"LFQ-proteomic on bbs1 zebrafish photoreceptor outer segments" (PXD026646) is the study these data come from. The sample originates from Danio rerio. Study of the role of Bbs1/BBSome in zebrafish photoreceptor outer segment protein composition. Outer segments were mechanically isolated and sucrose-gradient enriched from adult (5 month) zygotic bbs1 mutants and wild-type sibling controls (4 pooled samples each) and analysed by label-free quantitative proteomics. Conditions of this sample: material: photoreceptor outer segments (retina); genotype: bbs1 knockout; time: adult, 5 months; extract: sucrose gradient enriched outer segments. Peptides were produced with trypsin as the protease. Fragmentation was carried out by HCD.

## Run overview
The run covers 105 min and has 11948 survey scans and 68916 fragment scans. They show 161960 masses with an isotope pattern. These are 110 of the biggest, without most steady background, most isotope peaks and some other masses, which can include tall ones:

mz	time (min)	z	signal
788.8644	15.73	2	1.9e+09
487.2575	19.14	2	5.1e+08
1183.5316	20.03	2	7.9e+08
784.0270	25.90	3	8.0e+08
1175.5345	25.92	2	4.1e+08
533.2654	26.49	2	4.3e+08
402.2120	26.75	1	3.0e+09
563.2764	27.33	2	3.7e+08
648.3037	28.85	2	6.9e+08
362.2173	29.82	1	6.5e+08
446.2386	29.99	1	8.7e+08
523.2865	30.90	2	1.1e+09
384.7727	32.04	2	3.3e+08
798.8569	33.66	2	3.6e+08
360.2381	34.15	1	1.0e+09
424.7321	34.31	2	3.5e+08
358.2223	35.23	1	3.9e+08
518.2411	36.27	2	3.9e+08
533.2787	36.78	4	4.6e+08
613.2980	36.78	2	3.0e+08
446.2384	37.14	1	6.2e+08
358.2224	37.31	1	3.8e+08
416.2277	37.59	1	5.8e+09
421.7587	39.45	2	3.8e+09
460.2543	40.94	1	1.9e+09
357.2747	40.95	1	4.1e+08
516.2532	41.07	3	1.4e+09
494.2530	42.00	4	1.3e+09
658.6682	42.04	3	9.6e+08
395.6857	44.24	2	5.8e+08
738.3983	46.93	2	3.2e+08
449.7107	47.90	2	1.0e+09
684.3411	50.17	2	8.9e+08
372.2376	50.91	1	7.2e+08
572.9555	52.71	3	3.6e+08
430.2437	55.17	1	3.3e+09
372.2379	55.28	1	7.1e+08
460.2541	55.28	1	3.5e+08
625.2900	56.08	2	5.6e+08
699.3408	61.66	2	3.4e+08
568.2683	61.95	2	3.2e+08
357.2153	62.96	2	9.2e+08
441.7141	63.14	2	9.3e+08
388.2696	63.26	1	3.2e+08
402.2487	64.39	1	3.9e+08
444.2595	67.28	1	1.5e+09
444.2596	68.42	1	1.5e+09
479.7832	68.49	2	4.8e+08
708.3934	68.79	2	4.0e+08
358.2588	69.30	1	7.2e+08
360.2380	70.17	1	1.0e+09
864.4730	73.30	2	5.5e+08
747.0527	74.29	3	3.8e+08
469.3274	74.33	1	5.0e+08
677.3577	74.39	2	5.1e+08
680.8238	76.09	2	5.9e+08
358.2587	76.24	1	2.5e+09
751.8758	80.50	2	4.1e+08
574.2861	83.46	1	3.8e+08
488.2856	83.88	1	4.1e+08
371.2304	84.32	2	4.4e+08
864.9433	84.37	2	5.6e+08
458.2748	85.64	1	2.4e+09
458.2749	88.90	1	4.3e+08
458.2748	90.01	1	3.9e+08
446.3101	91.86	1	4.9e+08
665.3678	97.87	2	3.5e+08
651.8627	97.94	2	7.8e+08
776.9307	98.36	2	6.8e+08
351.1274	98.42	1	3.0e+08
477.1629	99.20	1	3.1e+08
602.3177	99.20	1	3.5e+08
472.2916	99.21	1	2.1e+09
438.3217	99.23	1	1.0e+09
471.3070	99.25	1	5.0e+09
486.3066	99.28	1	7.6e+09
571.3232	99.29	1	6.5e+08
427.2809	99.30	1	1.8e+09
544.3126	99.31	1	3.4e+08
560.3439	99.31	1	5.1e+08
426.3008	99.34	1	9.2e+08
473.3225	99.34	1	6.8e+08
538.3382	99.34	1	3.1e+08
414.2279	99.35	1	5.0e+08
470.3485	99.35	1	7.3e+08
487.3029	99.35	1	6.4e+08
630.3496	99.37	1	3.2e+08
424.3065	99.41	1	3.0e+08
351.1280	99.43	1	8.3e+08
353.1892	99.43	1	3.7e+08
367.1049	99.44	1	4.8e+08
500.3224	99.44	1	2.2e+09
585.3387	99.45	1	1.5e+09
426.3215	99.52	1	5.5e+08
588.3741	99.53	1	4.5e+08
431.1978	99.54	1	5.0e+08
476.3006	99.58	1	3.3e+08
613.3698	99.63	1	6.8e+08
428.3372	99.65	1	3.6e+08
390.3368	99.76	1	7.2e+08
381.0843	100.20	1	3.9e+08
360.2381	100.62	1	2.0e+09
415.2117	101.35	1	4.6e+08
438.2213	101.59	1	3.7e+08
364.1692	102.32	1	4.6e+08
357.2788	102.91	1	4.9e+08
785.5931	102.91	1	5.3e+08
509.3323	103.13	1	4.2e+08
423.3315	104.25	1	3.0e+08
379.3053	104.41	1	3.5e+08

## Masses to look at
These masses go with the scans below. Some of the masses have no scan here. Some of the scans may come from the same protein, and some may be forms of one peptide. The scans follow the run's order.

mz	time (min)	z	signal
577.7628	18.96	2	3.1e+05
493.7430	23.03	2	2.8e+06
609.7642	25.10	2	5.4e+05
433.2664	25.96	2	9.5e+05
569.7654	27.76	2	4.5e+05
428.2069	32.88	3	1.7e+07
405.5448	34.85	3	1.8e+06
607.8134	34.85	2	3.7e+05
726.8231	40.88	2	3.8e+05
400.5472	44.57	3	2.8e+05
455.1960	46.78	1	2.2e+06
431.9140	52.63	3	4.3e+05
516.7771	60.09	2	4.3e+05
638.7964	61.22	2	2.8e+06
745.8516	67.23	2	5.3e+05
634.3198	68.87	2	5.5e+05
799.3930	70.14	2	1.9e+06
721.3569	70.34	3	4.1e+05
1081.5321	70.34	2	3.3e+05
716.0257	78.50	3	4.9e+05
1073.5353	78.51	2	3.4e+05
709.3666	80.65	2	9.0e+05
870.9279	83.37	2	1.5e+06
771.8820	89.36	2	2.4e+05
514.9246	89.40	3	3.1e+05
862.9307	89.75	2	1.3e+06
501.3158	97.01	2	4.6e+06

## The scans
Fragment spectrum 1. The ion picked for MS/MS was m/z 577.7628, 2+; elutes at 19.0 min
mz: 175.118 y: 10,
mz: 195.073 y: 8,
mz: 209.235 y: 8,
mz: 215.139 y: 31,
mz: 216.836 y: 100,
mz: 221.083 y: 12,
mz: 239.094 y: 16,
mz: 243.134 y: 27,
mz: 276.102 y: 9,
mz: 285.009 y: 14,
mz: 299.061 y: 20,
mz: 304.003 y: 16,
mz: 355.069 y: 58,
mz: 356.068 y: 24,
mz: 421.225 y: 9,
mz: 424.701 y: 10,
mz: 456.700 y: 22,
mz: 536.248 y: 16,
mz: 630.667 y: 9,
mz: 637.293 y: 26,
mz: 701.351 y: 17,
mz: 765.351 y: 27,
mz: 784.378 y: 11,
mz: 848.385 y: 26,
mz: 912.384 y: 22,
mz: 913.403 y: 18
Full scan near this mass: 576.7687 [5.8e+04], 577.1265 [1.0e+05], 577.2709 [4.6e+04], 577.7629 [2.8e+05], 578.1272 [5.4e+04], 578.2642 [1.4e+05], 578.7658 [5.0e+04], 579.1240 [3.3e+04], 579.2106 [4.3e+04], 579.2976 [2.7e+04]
Explained peaks: 175.118 (y1) | 215.139 (a2) | 243.134 (b2) | 421.225 (y3) | 424.701 (y7-CH4SO(2+)) | 456.700 (y7(2+)) | 536.248 (y4) | 637.293 (y5) | 701.351 (y6-CH4SO) | 765.351 (y6) | 848.385 (y7-CH4SO) | 912.384 (y7)
ID: IEM[+15.9949]QTDM[+15.9949]VR (0.99)
From: Retinal guanylyl cyclase 2 isoform X1 (gc2, A0AC58FXA4)

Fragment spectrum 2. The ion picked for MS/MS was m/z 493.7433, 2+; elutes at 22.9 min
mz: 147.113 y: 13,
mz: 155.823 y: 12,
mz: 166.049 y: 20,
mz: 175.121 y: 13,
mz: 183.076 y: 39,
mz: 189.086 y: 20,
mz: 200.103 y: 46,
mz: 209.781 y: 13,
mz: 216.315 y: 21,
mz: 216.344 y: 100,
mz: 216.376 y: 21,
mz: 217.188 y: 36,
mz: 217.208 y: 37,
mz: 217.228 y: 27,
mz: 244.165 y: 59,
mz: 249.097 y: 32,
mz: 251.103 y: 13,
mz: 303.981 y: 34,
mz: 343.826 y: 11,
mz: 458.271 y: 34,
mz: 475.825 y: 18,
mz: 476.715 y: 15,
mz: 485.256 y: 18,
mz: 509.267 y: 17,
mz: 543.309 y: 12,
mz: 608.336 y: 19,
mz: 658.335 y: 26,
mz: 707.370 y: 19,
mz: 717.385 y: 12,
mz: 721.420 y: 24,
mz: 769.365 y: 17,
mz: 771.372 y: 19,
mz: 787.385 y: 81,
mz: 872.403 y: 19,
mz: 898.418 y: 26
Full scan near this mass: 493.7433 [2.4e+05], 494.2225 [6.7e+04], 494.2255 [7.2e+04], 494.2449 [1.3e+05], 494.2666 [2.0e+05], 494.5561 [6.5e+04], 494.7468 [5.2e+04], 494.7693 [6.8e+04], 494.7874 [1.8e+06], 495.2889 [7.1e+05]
Explained peaks: 147.113 (y1) | 183.076 (b2-NH3) | 200.103 (b2) | 244.165 (y2) | 543.309 (y5) | 658.335 (y6) | 769.365 (y7-H2O) | 787.385 (y7) | 898.418 (y8-NH3)
ID: AQEDGELPK (0.99)
From: Retinal guanylyl cyclase 2 isoform X1 (gc2, A0AC58FXA4)

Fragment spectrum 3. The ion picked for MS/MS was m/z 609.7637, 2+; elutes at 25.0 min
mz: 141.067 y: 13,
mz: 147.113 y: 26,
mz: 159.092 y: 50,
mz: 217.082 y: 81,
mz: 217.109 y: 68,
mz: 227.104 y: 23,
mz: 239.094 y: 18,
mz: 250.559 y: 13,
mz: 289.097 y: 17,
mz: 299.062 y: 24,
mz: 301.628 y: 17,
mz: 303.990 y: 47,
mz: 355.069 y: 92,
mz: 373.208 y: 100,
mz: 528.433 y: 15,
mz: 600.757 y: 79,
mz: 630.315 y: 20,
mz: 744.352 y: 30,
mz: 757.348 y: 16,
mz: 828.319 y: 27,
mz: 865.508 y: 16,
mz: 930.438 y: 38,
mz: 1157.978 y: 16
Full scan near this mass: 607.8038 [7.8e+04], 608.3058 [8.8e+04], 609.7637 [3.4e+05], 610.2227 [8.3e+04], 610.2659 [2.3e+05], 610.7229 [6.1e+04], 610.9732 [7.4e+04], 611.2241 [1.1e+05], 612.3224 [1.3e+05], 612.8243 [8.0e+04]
Explained peaks: 147.113 (y1) | 159.092 (immonium W) | 227.104 (PE internal) | 289.097 (b2) | 373.208 (y3) | 600.757 (p-H2O(2+)) | 630.315 (y5) | 744.352 (y6) | 828.319 (b6-H2O) | 930.438 (y7)
ID: QC[+57.0215]WNEQPEK (0.99)
From: Retinal guanylyl cyclase 2 isoform X1 (gc2, A0AC58FXA4)

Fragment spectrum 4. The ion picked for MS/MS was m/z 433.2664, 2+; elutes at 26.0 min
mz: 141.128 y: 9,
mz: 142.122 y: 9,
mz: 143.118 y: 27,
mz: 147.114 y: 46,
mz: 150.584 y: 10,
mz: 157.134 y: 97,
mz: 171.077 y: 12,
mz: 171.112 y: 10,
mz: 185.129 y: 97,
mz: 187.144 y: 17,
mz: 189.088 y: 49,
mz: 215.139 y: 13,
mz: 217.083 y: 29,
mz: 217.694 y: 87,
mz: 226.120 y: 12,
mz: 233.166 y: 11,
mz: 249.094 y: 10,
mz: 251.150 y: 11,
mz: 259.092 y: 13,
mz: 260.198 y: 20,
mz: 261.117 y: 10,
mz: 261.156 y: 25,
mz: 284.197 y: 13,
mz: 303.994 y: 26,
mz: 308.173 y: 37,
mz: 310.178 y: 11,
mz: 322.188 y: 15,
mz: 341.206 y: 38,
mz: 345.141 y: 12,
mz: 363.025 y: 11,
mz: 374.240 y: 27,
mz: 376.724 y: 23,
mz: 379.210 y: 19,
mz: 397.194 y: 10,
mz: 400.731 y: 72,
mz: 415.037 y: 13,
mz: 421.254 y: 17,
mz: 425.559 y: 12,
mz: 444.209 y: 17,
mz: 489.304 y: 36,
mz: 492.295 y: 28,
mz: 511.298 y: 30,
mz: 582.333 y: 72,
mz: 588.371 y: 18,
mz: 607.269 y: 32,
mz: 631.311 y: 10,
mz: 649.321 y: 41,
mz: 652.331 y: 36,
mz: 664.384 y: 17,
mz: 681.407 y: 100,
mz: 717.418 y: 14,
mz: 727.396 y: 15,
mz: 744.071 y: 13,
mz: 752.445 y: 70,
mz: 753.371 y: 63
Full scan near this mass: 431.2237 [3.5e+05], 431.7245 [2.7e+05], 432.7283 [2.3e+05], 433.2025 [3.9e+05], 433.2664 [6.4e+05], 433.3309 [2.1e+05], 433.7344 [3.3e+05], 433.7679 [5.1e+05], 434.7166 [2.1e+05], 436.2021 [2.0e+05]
Explained peaks: 143.118 (AV-CO internal) | 147.114 (y1) | 157.134 (a2) | 171.112 (AV internal) | 185.129 (b2) | 251.150 (HI internal) | 261.156 (y2) | 284.197 (b3) | 308.173 (VAH internal) | 322.188 (AHI internal) | 341.206 (y6(2+)) | 374.240 (y3) | 376.724 (y7(2+)) | 379.210 (AVAH internal) | 421.254 (VAHI internal) | 492.295 (b5) | 511.298 (y4) | 582.333 (y5) | 664.384 (y6-NH3) | 681.407 (y6) | 752.445 (y7)
ID: LAVAHINK (0.99)
From: Retinal guanylyl cyclase 2 isoform X1 (gc2, A0AC58FXA4)

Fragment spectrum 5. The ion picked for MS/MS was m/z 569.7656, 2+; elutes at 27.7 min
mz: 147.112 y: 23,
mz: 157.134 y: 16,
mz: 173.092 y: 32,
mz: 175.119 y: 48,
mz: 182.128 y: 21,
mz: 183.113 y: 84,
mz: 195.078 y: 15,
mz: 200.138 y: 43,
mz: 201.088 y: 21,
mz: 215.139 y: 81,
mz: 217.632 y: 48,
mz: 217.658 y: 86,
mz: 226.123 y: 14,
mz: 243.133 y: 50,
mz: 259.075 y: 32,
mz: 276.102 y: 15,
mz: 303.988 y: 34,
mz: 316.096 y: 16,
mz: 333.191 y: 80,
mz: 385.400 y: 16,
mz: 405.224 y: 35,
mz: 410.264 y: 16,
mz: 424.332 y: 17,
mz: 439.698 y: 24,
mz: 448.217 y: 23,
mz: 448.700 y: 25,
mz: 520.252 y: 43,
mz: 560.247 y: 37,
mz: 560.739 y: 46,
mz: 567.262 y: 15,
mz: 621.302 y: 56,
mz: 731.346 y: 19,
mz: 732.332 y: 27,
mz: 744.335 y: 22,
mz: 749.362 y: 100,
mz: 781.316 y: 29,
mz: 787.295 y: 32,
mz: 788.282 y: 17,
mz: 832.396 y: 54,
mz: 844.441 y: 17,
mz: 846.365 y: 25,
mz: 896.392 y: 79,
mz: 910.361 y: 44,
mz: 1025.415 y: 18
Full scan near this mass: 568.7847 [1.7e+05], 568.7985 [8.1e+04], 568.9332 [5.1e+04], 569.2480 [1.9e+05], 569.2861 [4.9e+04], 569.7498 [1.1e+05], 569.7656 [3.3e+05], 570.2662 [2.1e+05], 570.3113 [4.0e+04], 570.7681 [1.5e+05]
Compared with scan 1, this peptide measures about 15.99 Da lighter. Shared peaks include that scan's b2 and y1. Moved by the same mass: that scan's y3 to 405.224, y4 to 520.252, y5 to 621.302, y6 to 749.362, y7 to 896.392.
Explained peaks: 175.119 (y1) | 215.139 (a2) | 243.133 (b2) | 405.224 (y3) | 439.698 (y7-H2O(2+)) | 448.700 (y7(2+)) | 520.252 (y4) | 621.302 (y5) | 731.346 (y6-H2O) | 732.332 (y6-NH3) | 749.362 (y6) | 832.396 (y7-CH4SO) | 896.392 (y7)
ID: IEM[+15.9949]QTDMVR (0.99)
From: Retinal guanylyl cyclase 2 isoform X1 (gc2, A0AC58FXA4)

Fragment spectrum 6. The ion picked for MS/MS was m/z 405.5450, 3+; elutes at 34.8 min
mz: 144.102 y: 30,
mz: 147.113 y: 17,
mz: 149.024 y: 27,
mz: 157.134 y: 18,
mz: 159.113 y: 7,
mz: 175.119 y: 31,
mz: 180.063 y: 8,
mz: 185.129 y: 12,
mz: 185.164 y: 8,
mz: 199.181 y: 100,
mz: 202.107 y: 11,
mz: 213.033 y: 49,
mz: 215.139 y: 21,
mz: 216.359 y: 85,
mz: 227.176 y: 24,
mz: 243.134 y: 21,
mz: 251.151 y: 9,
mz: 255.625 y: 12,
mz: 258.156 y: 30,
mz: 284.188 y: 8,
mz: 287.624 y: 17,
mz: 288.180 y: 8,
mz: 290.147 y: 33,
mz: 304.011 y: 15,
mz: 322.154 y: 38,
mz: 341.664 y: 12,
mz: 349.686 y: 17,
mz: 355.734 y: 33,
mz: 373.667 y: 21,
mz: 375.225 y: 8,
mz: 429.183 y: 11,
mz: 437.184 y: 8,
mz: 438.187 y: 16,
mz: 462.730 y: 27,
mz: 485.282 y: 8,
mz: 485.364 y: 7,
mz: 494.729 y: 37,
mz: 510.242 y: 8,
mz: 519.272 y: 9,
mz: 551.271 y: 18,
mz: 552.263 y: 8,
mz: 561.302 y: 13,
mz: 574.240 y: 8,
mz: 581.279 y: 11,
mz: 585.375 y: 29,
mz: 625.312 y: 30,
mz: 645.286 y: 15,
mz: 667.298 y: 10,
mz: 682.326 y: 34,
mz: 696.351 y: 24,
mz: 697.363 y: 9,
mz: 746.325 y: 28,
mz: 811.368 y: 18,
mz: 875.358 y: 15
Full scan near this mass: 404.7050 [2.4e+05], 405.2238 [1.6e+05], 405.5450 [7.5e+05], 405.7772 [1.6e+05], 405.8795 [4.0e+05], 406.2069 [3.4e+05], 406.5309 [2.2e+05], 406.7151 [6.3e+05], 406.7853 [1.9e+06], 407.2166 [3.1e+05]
Explained peaks: 175.119 (y1) | 199.181 (a2) | 227.176 (b2) | 255.625 (y4-CH4SO(2+)) | 258.156 (y2-CH4SO) | 287.624 (y4(2+)) | 322.154 (y2) | 341.664 (y6-CH4SO(2+)) | 373.667 (y6(2+)) | 429.183 (y7-H2O(2+)) | 437.184 (y3) | 438.187 (y7(2+)) | 462.730 (y8-CH4SO(2+)) | 494.729 (y8(2+)) | 510.242 (y4-CH4SO) | 519.272 (y9-CH4SO(2+)) | 551.271 (y9(2+)) | 574.240 (y4) | 581.279 (y5-CH4SO) | 682.326 (y6-CH4SO) | 746.325 (y6) | 811.368 (y7-CH4SO)
ID: LLLETAHDM[+15.9949]R (0.99)
From: Retinal guanylyl cyclase 2 isoform X1 (gc2, A0AC58FXA4)

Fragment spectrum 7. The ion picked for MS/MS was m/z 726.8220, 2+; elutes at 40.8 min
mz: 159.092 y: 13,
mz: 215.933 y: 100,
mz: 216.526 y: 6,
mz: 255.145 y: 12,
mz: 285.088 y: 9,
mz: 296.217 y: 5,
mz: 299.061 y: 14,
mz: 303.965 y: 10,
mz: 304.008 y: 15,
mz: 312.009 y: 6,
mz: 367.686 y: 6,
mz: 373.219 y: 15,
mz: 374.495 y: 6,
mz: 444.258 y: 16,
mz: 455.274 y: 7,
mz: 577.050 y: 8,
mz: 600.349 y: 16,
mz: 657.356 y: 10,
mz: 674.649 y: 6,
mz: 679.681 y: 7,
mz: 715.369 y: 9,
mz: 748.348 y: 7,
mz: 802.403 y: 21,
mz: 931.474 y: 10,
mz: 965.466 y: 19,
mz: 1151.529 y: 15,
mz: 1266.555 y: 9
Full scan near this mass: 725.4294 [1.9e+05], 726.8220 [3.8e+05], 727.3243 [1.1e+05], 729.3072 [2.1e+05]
Explained peaks: 159.092 (immonium W) | 373.219 (y3) | 444.258 (y4) | 600.349 (y6) | 715.369 (y7) | 802.403 (y8) | 965.466 (y9) | 1151.529 (y11) | 1266.555 (y12)
ID: WDGEYSDGVAPTR (0.99)
From: Protein-glutamine gamma-glutamyltransferase 2 isoform X1 (tgm2l, A0AC58HVP6)

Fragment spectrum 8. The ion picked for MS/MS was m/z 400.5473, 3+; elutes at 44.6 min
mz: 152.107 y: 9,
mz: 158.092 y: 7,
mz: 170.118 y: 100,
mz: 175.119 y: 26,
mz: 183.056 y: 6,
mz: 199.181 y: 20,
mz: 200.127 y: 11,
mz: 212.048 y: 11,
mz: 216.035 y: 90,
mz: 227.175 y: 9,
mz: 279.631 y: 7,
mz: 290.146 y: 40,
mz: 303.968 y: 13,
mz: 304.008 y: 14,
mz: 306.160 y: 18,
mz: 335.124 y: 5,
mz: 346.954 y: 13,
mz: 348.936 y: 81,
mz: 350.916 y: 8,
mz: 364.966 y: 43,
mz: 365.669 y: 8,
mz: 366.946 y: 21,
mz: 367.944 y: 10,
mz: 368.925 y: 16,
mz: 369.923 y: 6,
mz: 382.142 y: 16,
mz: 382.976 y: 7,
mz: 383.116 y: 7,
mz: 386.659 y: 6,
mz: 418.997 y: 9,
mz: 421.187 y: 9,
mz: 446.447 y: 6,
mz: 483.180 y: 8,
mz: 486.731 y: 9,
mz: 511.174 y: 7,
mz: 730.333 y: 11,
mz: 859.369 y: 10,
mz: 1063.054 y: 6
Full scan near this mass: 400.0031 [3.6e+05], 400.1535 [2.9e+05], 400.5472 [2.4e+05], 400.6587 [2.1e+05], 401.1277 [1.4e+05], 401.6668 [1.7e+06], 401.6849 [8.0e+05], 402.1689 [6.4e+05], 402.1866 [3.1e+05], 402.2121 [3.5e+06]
Explained peaks: 158.092 (y1-NH3) | 175.119 (y1) | 199.181 (a2) | 227.175 (b2) | 279.631 (y4(2+)) | 306.160 (y2) | 365.669 (y6(2+)) | 421.187 (y3) | 486.731 (y8(2+)) | 730.333 (y6) | 859.369 (y7)
ID: LLLETAHDMR via the M+1 peak (0.99)
From: Retinal guanylyl cyclase 2 isoform X1 (gc2, A0AC58FXA4)

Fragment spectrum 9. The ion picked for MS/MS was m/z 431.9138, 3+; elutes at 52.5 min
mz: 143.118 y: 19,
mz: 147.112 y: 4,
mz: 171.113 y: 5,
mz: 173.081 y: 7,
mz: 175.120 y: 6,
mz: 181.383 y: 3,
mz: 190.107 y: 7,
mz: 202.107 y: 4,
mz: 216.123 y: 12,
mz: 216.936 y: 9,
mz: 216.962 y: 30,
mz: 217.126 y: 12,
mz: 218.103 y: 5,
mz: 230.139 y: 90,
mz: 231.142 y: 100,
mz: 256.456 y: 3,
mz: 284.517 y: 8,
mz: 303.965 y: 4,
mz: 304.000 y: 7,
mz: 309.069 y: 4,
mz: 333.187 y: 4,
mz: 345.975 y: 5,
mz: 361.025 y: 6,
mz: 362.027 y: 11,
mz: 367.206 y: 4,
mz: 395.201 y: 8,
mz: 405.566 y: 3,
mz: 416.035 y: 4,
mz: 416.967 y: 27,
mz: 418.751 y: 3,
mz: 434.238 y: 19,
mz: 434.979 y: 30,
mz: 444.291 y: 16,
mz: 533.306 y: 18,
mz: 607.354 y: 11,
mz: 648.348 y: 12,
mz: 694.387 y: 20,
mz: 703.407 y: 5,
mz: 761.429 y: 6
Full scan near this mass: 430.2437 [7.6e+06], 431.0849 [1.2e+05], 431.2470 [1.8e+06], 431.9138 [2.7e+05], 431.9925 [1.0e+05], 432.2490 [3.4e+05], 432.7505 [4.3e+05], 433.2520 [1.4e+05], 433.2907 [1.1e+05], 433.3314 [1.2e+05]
Explained peaks: 175.120 (y1) | 333.187 (y3) | 367.206 (a4) | 395.201 (b4) | 434.238 (y4) | 533.306 (y5) | 648.348 (b7) | 703.407 (y7) | 761.429 (b8)
ID: SHGLPVGIVTSAR (0.90)
From: Retinal guanylyl cyclase 2 isoform X1 (gc2, A0AC58FXA4)

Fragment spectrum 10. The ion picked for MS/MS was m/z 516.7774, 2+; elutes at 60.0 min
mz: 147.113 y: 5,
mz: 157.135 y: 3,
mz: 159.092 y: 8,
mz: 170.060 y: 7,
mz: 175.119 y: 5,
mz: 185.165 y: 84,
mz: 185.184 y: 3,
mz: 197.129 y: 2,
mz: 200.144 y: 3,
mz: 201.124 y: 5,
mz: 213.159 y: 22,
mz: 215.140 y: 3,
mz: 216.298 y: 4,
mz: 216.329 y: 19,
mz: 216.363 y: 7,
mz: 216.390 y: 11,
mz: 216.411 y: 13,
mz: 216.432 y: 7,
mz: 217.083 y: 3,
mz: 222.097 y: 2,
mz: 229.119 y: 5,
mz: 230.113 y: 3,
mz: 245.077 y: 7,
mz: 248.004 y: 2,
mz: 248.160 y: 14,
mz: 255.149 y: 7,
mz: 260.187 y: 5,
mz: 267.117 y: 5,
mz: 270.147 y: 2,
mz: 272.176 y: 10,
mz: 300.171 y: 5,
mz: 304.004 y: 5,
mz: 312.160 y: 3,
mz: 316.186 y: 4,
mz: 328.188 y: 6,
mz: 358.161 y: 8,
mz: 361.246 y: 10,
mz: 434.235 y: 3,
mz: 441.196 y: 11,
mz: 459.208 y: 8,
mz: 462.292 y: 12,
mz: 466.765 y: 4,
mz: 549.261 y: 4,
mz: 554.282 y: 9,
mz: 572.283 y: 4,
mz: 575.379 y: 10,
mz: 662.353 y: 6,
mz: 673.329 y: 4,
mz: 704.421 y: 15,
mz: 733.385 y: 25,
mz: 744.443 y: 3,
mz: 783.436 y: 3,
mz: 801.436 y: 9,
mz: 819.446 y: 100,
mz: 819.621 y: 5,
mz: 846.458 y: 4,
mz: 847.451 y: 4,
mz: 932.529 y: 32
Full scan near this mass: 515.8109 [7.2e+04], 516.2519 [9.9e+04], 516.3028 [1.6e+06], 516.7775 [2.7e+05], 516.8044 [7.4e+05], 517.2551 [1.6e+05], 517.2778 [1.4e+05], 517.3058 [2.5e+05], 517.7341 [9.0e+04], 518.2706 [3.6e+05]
Explained peaks: 159.092 (immonium W) | 175.119 (y1) | 272.176 (a2) | 300.171 (b2) | 434.235 (y4) | 549.261 (y5) | 662.353 (y6) | 733.385 (y7)
ID: WLAIDTSAR (0.90)
From: Importin subunit beta-1 (kpnb1, A0A0R4IMZ8)
Likely co-fragmented peptide: VLDELTLTK (2+), giving 147.113 (y1) | 213.159 (b2) | 248.160 (y2) | 328.188 (b3) | 361.246 (y3) | 462.292 (y4) | 575.379 (y5) | 704.421 (y6) | 819.446 (y7) | 932.529 (y8)

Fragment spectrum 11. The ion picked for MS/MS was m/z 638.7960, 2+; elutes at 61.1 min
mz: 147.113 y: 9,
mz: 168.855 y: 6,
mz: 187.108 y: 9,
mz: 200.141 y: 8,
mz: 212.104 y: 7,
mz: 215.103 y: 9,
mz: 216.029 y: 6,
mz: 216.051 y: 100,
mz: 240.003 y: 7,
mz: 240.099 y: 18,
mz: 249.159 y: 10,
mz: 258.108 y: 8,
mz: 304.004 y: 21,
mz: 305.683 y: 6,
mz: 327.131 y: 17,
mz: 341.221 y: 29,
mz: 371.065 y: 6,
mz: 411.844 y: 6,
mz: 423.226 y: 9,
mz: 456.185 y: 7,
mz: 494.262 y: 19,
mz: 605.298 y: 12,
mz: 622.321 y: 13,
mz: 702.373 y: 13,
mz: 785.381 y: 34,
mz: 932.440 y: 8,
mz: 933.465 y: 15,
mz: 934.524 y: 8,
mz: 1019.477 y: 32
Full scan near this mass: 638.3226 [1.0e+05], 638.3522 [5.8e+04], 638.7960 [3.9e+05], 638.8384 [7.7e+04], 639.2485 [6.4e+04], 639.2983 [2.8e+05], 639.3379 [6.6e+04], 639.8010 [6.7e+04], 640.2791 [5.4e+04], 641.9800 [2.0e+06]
Explained peaks: 147.113 (y1) | 240.099 (b2-H2O) | 258.108 (b2) | 327.131 (b3-H2O) | 423.226 (y3) | 494.262 (y4) | 605.298 (y5-NH3) | 622.321 (y5) | 785.381 (y6) | 932.440 (y7) | 1019.477 (y8)
ID: EQSFYQAFEK (0.99)
From: Retinal guanylyl cyclase 2 isoform X1 (gc2, A0AC58FXA4)

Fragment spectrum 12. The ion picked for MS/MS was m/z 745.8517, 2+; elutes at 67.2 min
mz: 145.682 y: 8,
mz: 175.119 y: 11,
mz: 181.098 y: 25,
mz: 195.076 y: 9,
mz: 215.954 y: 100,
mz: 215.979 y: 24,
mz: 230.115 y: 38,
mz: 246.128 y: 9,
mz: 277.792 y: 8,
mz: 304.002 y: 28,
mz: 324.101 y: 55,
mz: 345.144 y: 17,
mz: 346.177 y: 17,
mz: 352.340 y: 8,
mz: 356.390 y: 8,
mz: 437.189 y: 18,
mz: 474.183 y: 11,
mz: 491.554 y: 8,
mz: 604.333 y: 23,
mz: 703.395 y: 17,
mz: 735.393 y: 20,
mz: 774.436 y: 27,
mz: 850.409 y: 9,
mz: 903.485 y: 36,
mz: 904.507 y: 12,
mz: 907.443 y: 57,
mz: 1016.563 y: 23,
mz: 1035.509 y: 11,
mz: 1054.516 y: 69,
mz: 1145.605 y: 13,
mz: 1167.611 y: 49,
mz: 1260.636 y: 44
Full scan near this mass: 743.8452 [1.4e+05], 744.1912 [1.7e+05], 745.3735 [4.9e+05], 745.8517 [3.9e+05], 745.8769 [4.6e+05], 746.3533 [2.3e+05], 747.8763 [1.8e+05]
Explained peaks: 175.119 (y1) | 324.101 (b2) | 437.189 (b3) | 735.393 (y7) | 850.409 (y8) | 907.443 (y9) | 1054.516 (y10) | 1167.611 (y11)
ID: YC[+57.0215]LFGDTVTTASR (0.99)
From: Retinal guanylyl cyclase 2 isoform X1 (gc2, A0AC58FXA4)
Likely co-fragmented peptide: TQDELEAVTNEIK (2+), giving 230.115 (b2) | 474.183 (b4) | 604.333 (y5) | 703.395 (y6) | 774.436 (y7) | 1016.563 (y9) | 1145.605 (y10) | 1260.636 (y11)

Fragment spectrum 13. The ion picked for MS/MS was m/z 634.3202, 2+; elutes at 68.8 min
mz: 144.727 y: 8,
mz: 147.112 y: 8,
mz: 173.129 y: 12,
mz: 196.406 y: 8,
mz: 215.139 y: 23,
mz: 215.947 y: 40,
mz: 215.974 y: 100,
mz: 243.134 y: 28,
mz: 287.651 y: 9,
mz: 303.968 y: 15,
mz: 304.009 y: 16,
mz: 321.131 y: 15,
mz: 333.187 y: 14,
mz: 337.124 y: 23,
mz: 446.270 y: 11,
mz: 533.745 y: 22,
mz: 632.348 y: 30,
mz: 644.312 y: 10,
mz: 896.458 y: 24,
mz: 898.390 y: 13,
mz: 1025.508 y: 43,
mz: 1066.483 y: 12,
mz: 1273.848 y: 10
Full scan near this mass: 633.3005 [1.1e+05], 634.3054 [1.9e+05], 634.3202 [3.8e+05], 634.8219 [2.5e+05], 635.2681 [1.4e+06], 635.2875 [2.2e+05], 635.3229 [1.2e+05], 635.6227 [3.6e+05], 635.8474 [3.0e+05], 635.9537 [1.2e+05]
Explained peaks: 215.139 (a2) | 243.134 (b2) | 333.187 (y3) | 446.270 (y4) | 632.348 (y5) | 896.458 (y7) | 1025.508 (y8)
ID: IEETYWLTGR (0.99)
From: Retinal guanylyl cyclase 2 isoform X1 (gc2, A0AC58FXA4)

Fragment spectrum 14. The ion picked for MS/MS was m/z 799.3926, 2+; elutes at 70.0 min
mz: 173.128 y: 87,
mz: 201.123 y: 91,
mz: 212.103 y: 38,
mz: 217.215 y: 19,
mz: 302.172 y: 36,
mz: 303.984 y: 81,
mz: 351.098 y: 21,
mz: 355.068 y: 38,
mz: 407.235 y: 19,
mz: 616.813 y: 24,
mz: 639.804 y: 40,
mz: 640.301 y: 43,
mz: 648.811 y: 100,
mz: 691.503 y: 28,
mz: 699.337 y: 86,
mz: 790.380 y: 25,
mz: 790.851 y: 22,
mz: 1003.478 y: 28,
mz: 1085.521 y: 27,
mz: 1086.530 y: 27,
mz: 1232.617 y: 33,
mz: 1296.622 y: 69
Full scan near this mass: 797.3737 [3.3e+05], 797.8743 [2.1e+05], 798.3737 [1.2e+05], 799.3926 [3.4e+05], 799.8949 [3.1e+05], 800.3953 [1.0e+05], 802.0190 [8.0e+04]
Explained peaks: 173.128 (a2) | 201.123 (b2) | 212.103 (PN internal) | 302.172 (b3) | 407.235 (y3) | 616.813 (y11-CH4SO(2+)) | 639.804 (y11-H2O(2+)) | 640.301 (y11-NH3(2+)) | 648.811 (y11(2+)) | 699.337 (y12(2+)) | 790.380 (p-H2O(2+)) | 1085.521 (y9) | 1086.530 (y9 M+1) | 1232.617 (y11-CH4SO) | 1296.622 (y11)
ID: SITPNTSDVFELM[+15.9949]K (0.90)
From: Retinal guanylyl cyclase 2 isoform X1 (gc2, A0AC58FXA4)

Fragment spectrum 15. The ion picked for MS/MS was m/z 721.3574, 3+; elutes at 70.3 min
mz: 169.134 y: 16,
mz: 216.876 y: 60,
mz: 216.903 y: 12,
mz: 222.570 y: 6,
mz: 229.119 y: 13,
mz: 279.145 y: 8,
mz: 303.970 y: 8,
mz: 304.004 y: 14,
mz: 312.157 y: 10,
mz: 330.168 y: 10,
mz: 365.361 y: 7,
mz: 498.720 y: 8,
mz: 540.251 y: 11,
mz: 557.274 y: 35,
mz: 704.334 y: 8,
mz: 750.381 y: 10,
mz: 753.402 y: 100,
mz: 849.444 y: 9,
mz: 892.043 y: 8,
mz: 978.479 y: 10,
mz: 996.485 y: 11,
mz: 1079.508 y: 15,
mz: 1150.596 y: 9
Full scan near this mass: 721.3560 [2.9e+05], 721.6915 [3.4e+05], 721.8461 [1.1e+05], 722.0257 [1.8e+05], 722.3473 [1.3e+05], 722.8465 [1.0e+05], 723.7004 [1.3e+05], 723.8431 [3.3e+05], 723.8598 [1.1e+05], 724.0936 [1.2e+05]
Explained peaks: 229.119 (b2) | 279.145 (y5(2+)) | 312.157 (b3-H2O) | 330.168 (b3) | 540.251 (y5-NH3) | 557.274 (y5) | 753.402 (y7)
ID: VETIGDAYM[+15.9949]VASGVPVPNGNR (0.60)
From: Retinal guanylyl cyclase 2 isoform X1 (gc2, A0AC58FXA4), if the peptide is right

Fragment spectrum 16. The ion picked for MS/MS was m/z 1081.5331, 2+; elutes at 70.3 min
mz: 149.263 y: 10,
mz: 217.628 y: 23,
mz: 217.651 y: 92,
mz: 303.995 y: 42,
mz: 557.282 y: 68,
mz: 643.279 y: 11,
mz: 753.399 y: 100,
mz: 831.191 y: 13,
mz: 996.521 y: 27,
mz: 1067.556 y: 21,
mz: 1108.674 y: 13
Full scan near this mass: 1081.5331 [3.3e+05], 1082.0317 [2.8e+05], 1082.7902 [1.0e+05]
Explained peaks: 557.282 (y5) | 753.399 (y7) | 996.521 (y10) | 1067.556 (y11)
ID: VETIGDAYM[+15.9949]VASGVPVPNGNR (0.60)
From: Retinal guanylyl cyclase 2 isoform X1 (gc2, A0AC58FXA4), if the peptide is right

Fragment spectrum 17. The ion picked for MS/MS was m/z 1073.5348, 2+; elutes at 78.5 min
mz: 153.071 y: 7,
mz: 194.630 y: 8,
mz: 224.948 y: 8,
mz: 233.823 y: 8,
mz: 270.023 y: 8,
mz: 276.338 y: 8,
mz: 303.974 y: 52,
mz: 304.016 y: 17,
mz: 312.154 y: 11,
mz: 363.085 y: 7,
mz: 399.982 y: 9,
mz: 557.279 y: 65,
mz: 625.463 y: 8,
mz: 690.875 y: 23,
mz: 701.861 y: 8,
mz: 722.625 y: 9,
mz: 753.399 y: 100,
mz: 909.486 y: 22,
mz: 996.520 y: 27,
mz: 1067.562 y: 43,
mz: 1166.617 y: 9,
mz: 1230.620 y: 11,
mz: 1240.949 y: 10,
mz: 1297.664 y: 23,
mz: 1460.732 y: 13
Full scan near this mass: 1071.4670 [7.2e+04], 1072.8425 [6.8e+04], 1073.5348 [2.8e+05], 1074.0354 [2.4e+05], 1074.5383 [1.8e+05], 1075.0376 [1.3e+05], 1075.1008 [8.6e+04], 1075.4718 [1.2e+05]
Explained peaks: 312.154 (b3-H2O) | 557.279 (y5) | 753.399 (y7) | 909.486 (y9) | 996.520 (y10) | 1067.562 (y11) | 1166.617 (y12) | 1297.664 (y13) | 1460.732 (y14)
ID: VETIGDAYMVASGVPVPNGNR (0.90)
From: Retinal guanylyl cyclase 2 isoform X1 (gc2, A0AC58FXA4)

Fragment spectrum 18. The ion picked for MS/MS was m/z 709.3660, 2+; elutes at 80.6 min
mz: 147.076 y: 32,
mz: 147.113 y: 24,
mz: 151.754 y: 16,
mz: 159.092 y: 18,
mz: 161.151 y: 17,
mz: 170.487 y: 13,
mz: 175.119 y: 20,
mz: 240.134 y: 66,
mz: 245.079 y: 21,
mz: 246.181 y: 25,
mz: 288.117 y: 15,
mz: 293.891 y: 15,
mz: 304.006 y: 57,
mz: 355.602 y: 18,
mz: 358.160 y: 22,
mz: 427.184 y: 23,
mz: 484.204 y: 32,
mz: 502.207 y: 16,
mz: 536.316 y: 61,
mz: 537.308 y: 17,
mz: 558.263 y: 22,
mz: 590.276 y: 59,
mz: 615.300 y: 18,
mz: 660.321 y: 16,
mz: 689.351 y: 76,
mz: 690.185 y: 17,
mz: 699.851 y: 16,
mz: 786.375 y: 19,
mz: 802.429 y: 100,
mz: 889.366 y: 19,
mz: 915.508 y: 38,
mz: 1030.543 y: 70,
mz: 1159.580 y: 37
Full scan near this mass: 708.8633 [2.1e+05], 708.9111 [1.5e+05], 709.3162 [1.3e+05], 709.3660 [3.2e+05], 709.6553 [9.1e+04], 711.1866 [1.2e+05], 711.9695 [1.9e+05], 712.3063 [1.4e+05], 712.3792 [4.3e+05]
Explained peaks: 147.113 (y1) | 240.134 (b3-H2O) | 246.181 (y2) | 358.160 (LED internal) | 484.204 (b5-H2O) | 502.207 (b5) | 590.276 (y5) | 615.300 (b6) | 689.351 (y6) | 699.851 (p-H2O(2+)) | 802.429 (y7) | 915.508 (y8) | 1030.543 (y9) | 1159.580 (y10)
ID: GSLEDLLVNDDVK via the M+1 peak (0.99)
From: Retinal guanylyl cyclase 2 isoform X1 (gc2, A0AC58FXA4)

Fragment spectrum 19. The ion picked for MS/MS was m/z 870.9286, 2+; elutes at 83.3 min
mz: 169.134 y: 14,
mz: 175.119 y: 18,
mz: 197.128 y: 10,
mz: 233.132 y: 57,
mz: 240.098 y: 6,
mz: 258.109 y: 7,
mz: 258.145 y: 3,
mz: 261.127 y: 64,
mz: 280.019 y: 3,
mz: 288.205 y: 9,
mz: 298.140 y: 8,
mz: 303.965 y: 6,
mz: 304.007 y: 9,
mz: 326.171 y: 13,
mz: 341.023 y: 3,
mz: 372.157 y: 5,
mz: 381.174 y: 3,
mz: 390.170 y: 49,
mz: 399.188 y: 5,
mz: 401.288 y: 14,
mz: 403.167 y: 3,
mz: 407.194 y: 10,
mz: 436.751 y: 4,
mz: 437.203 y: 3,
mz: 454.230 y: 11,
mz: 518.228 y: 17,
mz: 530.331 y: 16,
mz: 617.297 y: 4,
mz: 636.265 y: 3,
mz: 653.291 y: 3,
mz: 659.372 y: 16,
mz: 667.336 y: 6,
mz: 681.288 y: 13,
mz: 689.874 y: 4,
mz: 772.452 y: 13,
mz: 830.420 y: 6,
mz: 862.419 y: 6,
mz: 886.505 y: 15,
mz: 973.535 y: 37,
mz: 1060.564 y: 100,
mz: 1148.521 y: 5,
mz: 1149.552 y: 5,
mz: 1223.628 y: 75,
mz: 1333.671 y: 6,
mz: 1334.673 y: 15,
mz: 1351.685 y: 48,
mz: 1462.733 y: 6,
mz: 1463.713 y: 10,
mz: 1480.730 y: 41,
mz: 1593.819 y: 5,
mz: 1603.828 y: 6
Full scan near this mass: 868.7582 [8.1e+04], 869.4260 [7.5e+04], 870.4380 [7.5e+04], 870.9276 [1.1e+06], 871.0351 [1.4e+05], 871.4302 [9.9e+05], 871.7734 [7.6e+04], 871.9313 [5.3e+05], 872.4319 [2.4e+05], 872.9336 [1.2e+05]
Explained peaks: 175.119 (y1) | 197.128 (b2-CH4SO) | 233.132 (a2) | 240.098 (EQ-H2O internal) | 258.109 (EQ internal) | 261.127 (b2) | 288.205 (y2) | 326.171 (b3-CH4SO) | 372.157 (b3-H2O) | 390.170 (b3) | 401.288 (y3) | 454.230 (b4-CH4SO) | 518.228 (b4) | 530.331 (y4) | 617.297 (b5-CH4SO) | 659.372 (y5) | 667.336 (y11-H2O(2+)) | 681.288 (b5) | 772.452 (y6) | 862.419 (p-NH3(2+)) | 886.505 (y7) | 973.535 (y8) | 1060.564 (y9) | 1223.628 (y10) | 1333.671 (y11-H2O) | 1334.673 (y11-NH3) | 1351.685 (y11) | 1462.733 (y12-H2O) | 1463.713 (y12-NH3) | 1480.730 (y12) | 1593.819 (y13)
ID: M[+15.9949]LEQYSSNLEELIR (0.99)
From: Retinal guanylyl cyclase 2 isoform X1 (gc2, A0AC58FXA4)

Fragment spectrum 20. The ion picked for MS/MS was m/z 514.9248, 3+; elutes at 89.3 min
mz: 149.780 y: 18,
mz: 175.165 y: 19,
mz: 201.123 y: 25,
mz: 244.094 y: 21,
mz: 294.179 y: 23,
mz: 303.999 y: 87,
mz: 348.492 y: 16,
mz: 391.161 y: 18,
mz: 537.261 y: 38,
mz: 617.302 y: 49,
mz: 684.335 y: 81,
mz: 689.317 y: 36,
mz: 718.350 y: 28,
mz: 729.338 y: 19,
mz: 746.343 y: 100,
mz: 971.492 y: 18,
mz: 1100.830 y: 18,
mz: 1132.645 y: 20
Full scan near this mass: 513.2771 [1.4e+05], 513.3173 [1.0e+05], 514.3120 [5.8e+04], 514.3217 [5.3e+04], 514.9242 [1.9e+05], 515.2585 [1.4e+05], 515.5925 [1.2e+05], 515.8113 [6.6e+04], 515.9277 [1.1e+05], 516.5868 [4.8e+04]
Explained peaks: 244.094 (DQ internal) | 294.179 (y2) | 391.161 (FDQ internal) | 537.261 (y4) | 617.302 (b5) | 684.335 (y5) | 718.350 (a6) | 746.343 (b6)
ID: RPTFDEIFDQFK (0.90)
From: Retinal guanylyl cyclase 2 isoform X1 (gc2, A0AC58FXA4)

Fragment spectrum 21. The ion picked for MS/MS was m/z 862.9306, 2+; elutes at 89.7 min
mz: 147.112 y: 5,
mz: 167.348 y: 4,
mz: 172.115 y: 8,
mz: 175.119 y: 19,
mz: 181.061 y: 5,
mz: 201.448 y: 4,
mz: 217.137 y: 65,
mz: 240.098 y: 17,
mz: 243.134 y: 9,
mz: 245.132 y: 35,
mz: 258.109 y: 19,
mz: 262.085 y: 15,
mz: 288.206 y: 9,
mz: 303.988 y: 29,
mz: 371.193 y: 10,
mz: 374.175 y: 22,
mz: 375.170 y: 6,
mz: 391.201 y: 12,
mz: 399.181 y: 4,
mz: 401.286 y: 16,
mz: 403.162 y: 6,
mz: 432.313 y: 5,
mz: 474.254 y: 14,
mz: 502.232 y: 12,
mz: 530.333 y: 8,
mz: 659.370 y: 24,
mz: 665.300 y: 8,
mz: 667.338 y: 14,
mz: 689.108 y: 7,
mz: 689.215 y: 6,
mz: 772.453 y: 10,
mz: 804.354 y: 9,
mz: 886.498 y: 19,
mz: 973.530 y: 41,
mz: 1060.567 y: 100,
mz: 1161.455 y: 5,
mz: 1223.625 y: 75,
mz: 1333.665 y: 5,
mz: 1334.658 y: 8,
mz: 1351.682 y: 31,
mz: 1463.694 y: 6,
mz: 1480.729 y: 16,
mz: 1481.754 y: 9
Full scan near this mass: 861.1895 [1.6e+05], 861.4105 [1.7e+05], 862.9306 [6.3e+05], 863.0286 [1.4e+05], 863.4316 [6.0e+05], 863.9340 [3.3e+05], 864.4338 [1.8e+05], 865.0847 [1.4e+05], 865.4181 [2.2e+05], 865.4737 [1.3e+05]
Relative to scan 19, this peptide measures about 16.00 Da lighter. The peaks in common include scan 19's y5, y6, y7, y8, y9, y10, y11 and y12. Moved by the same mass: scan 19's b2 to 245.132, b3 to 374.175, b4 to 502.232, b5 to 665.300.
Explained peaks: 175.119 (y1) | 217.137 (a2) | 240.098 (EQ-H2O internal) | 243.134 (LE internal) | 245.132 (b2) | 258.109 (EQ internal) | 288.206 (y2) | 371.193 (LEQ internal) | 374.175 (b3) | 401.286 (y3) | 502.232 (b4) | 530.333 (y4) | 659.370 (y5) | 665.300 (b5) | 667.338 (y11-H2O(2+)) | 772.453 (y6) | 886.498 (y7) | 973.530 (y8) | 1060.567 (y9) | 1223.625 (y10) | 1333.665 (y11-H2O) | 1334.658 (y11-NH3) | 1351.682 (y11) | 1463.694 (y12-NH3) | 1480.729 (y12)
ID: MLEQYSSNLEELIR (0.99)
From: Retinal guanylyl cyclase 2 isoform X1 (gc2, A0AC58FXA4)

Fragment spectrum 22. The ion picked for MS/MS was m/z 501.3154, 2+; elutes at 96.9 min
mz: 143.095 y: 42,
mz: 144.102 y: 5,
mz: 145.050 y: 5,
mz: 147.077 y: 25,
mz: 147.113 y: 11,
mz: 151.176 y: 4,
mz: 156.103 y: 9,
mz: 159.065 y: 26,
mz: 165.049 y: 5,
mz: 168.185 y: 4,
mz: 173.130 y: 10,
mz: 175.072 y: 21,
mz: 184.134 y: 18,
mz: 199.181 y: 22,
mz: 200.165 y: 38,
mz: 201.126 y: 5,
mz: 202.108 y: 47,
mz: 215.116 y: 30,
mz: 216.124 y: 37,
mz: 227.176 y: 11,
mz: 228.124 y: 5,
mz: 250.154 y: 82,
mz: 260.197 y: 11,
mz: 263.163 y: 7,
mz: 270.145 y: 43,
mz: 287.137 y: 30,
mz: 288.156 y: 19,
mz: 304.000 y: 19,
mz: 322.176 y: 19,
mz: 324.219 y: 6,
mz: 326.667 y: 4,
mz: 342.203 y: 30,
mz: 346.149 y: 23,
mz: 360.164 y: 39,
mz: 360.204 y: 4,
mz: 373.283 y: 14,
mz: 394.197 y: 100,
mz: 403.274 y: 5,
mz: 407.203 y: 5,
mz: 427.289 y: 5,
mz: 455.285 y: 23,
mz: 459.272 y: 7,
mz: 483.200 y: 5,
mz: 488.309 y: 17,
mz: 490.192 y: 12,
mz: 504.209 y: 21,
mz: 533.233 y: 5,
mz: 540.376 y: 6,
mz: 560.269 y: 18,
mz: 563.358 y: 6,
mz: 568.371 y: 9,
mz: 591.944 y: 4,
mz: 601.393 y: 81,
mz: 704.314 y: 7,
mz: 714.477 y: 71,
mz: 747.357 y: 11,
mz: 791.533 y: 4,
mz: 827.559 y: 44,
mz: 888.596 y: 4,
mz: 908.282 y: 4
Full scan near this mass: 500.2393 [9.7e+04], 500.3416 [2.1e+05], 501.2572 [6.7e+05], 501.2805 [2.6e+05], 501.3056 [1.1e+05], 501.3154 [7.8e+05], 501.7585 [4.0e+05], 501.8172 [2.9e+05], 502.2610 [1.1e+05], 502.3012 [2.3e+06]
Explained peaks: 147.077 (a2) | 147.113 (y1) | 175.072 (b2) | 260.197 (y2) | 270.145 (b3-H2O) | 288.156 (b3) | 342.203 (ILD internal) | 373.283 (y3) | 427.289 (SLIL internal) | 455.285 (LILD internal) | 488.309 (y4) | 601.393 (y5) | 714.477 (y6) | 827.559 (y7)
ID: SSLILDLIK (0.99)
From: Retinal guanylyl cyclase 2 isoform X1 (gc2, A0AC58FXA4)

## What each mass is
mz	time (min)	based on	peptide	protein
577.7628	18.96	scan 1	IEM[+15.9949]QTDM[+15.9949]VR	gc2
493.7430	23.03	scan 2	AQEDGELPK	gc2
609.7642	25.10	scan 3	QC[+57.0215]WNEQPEK	gc2
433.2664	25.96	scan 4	LAVAHINK	gc2
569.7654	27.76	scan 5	IEM[+15.9949]QTDMVR	gc2
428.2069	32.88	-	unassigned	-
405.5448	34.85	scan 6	LLLETAHDM[+15.9949]R	gc2
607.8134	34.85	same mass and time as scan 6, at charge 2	LLLETAHDM[+15.9949]R	gc2
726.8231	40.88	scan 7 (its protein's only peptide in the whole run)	WDGEYSDGVAPTR	tgm2l (rests on one peptide)
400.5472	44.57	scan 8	LLLETAHDMR via the M+1 peak	gc2
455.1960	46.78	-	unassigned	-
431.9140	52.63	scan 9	SHGLPVGIVTSAR	gc2
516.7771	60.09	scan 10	WLAIDTSAR	kpnb1
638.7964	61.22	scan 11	EQSFYQAFEK	gc2
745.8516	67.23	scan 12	YC[+57.0215]LFGDTVTTASR	gc2
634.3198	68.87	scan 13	IEETYWLTGR	gc2
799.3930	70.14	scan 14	SITPNTSDVFELM[+15.9949]K	gc2
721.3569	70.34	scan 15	VETIGDAYM[+15.9949]VASGVPVPNGNR (uncertain)	gc2, if the peptide is right
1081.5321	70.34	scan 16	VETIGDAYM[+15.9949]VASGVPVPNGNR (uncertain)	gc2, if the peptide is right
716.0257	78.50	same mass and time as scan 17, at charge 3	VETIGDAYMVASGVPVPNGNR	gc2
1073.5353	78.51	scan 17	VETIGDAYMVASGVPVPNGNR	gc2
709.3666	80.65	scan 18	GSLEDLLVNDDVK via the M+1 peak	gc2
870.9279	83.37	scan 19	M[+15.9949]LEQYSSNLEELIR	gc2
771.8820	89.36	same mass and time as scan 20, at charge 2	RPTFDEIFDQFK	gc2
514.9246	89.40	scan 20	RPTFDEIFDQFK	gc2
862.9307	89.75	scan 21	MLEQYSSNLEELIR	gc2
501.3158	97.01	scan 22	SSLILDLIK	gc2

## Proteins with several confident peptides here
- Scans 1, 2, 3, 4, 5, 6, 8, 9, 11, 12, 13, 14, 17, 18, 19, 20, 21 and 22: 15 peptides of Retinal guanylyl cyclase 2 isoform X1 (gc2, A0AC58FXA4). These scans cover residues 83-90, 216-228, 266-275, 326-344, 429-437, 586-599, 629-641, 648-656, 790-810, 827-840, 928-948, 1000-1012 and 1054-1063 of its 1120 residues. Scans 15 and 16 may belong here too.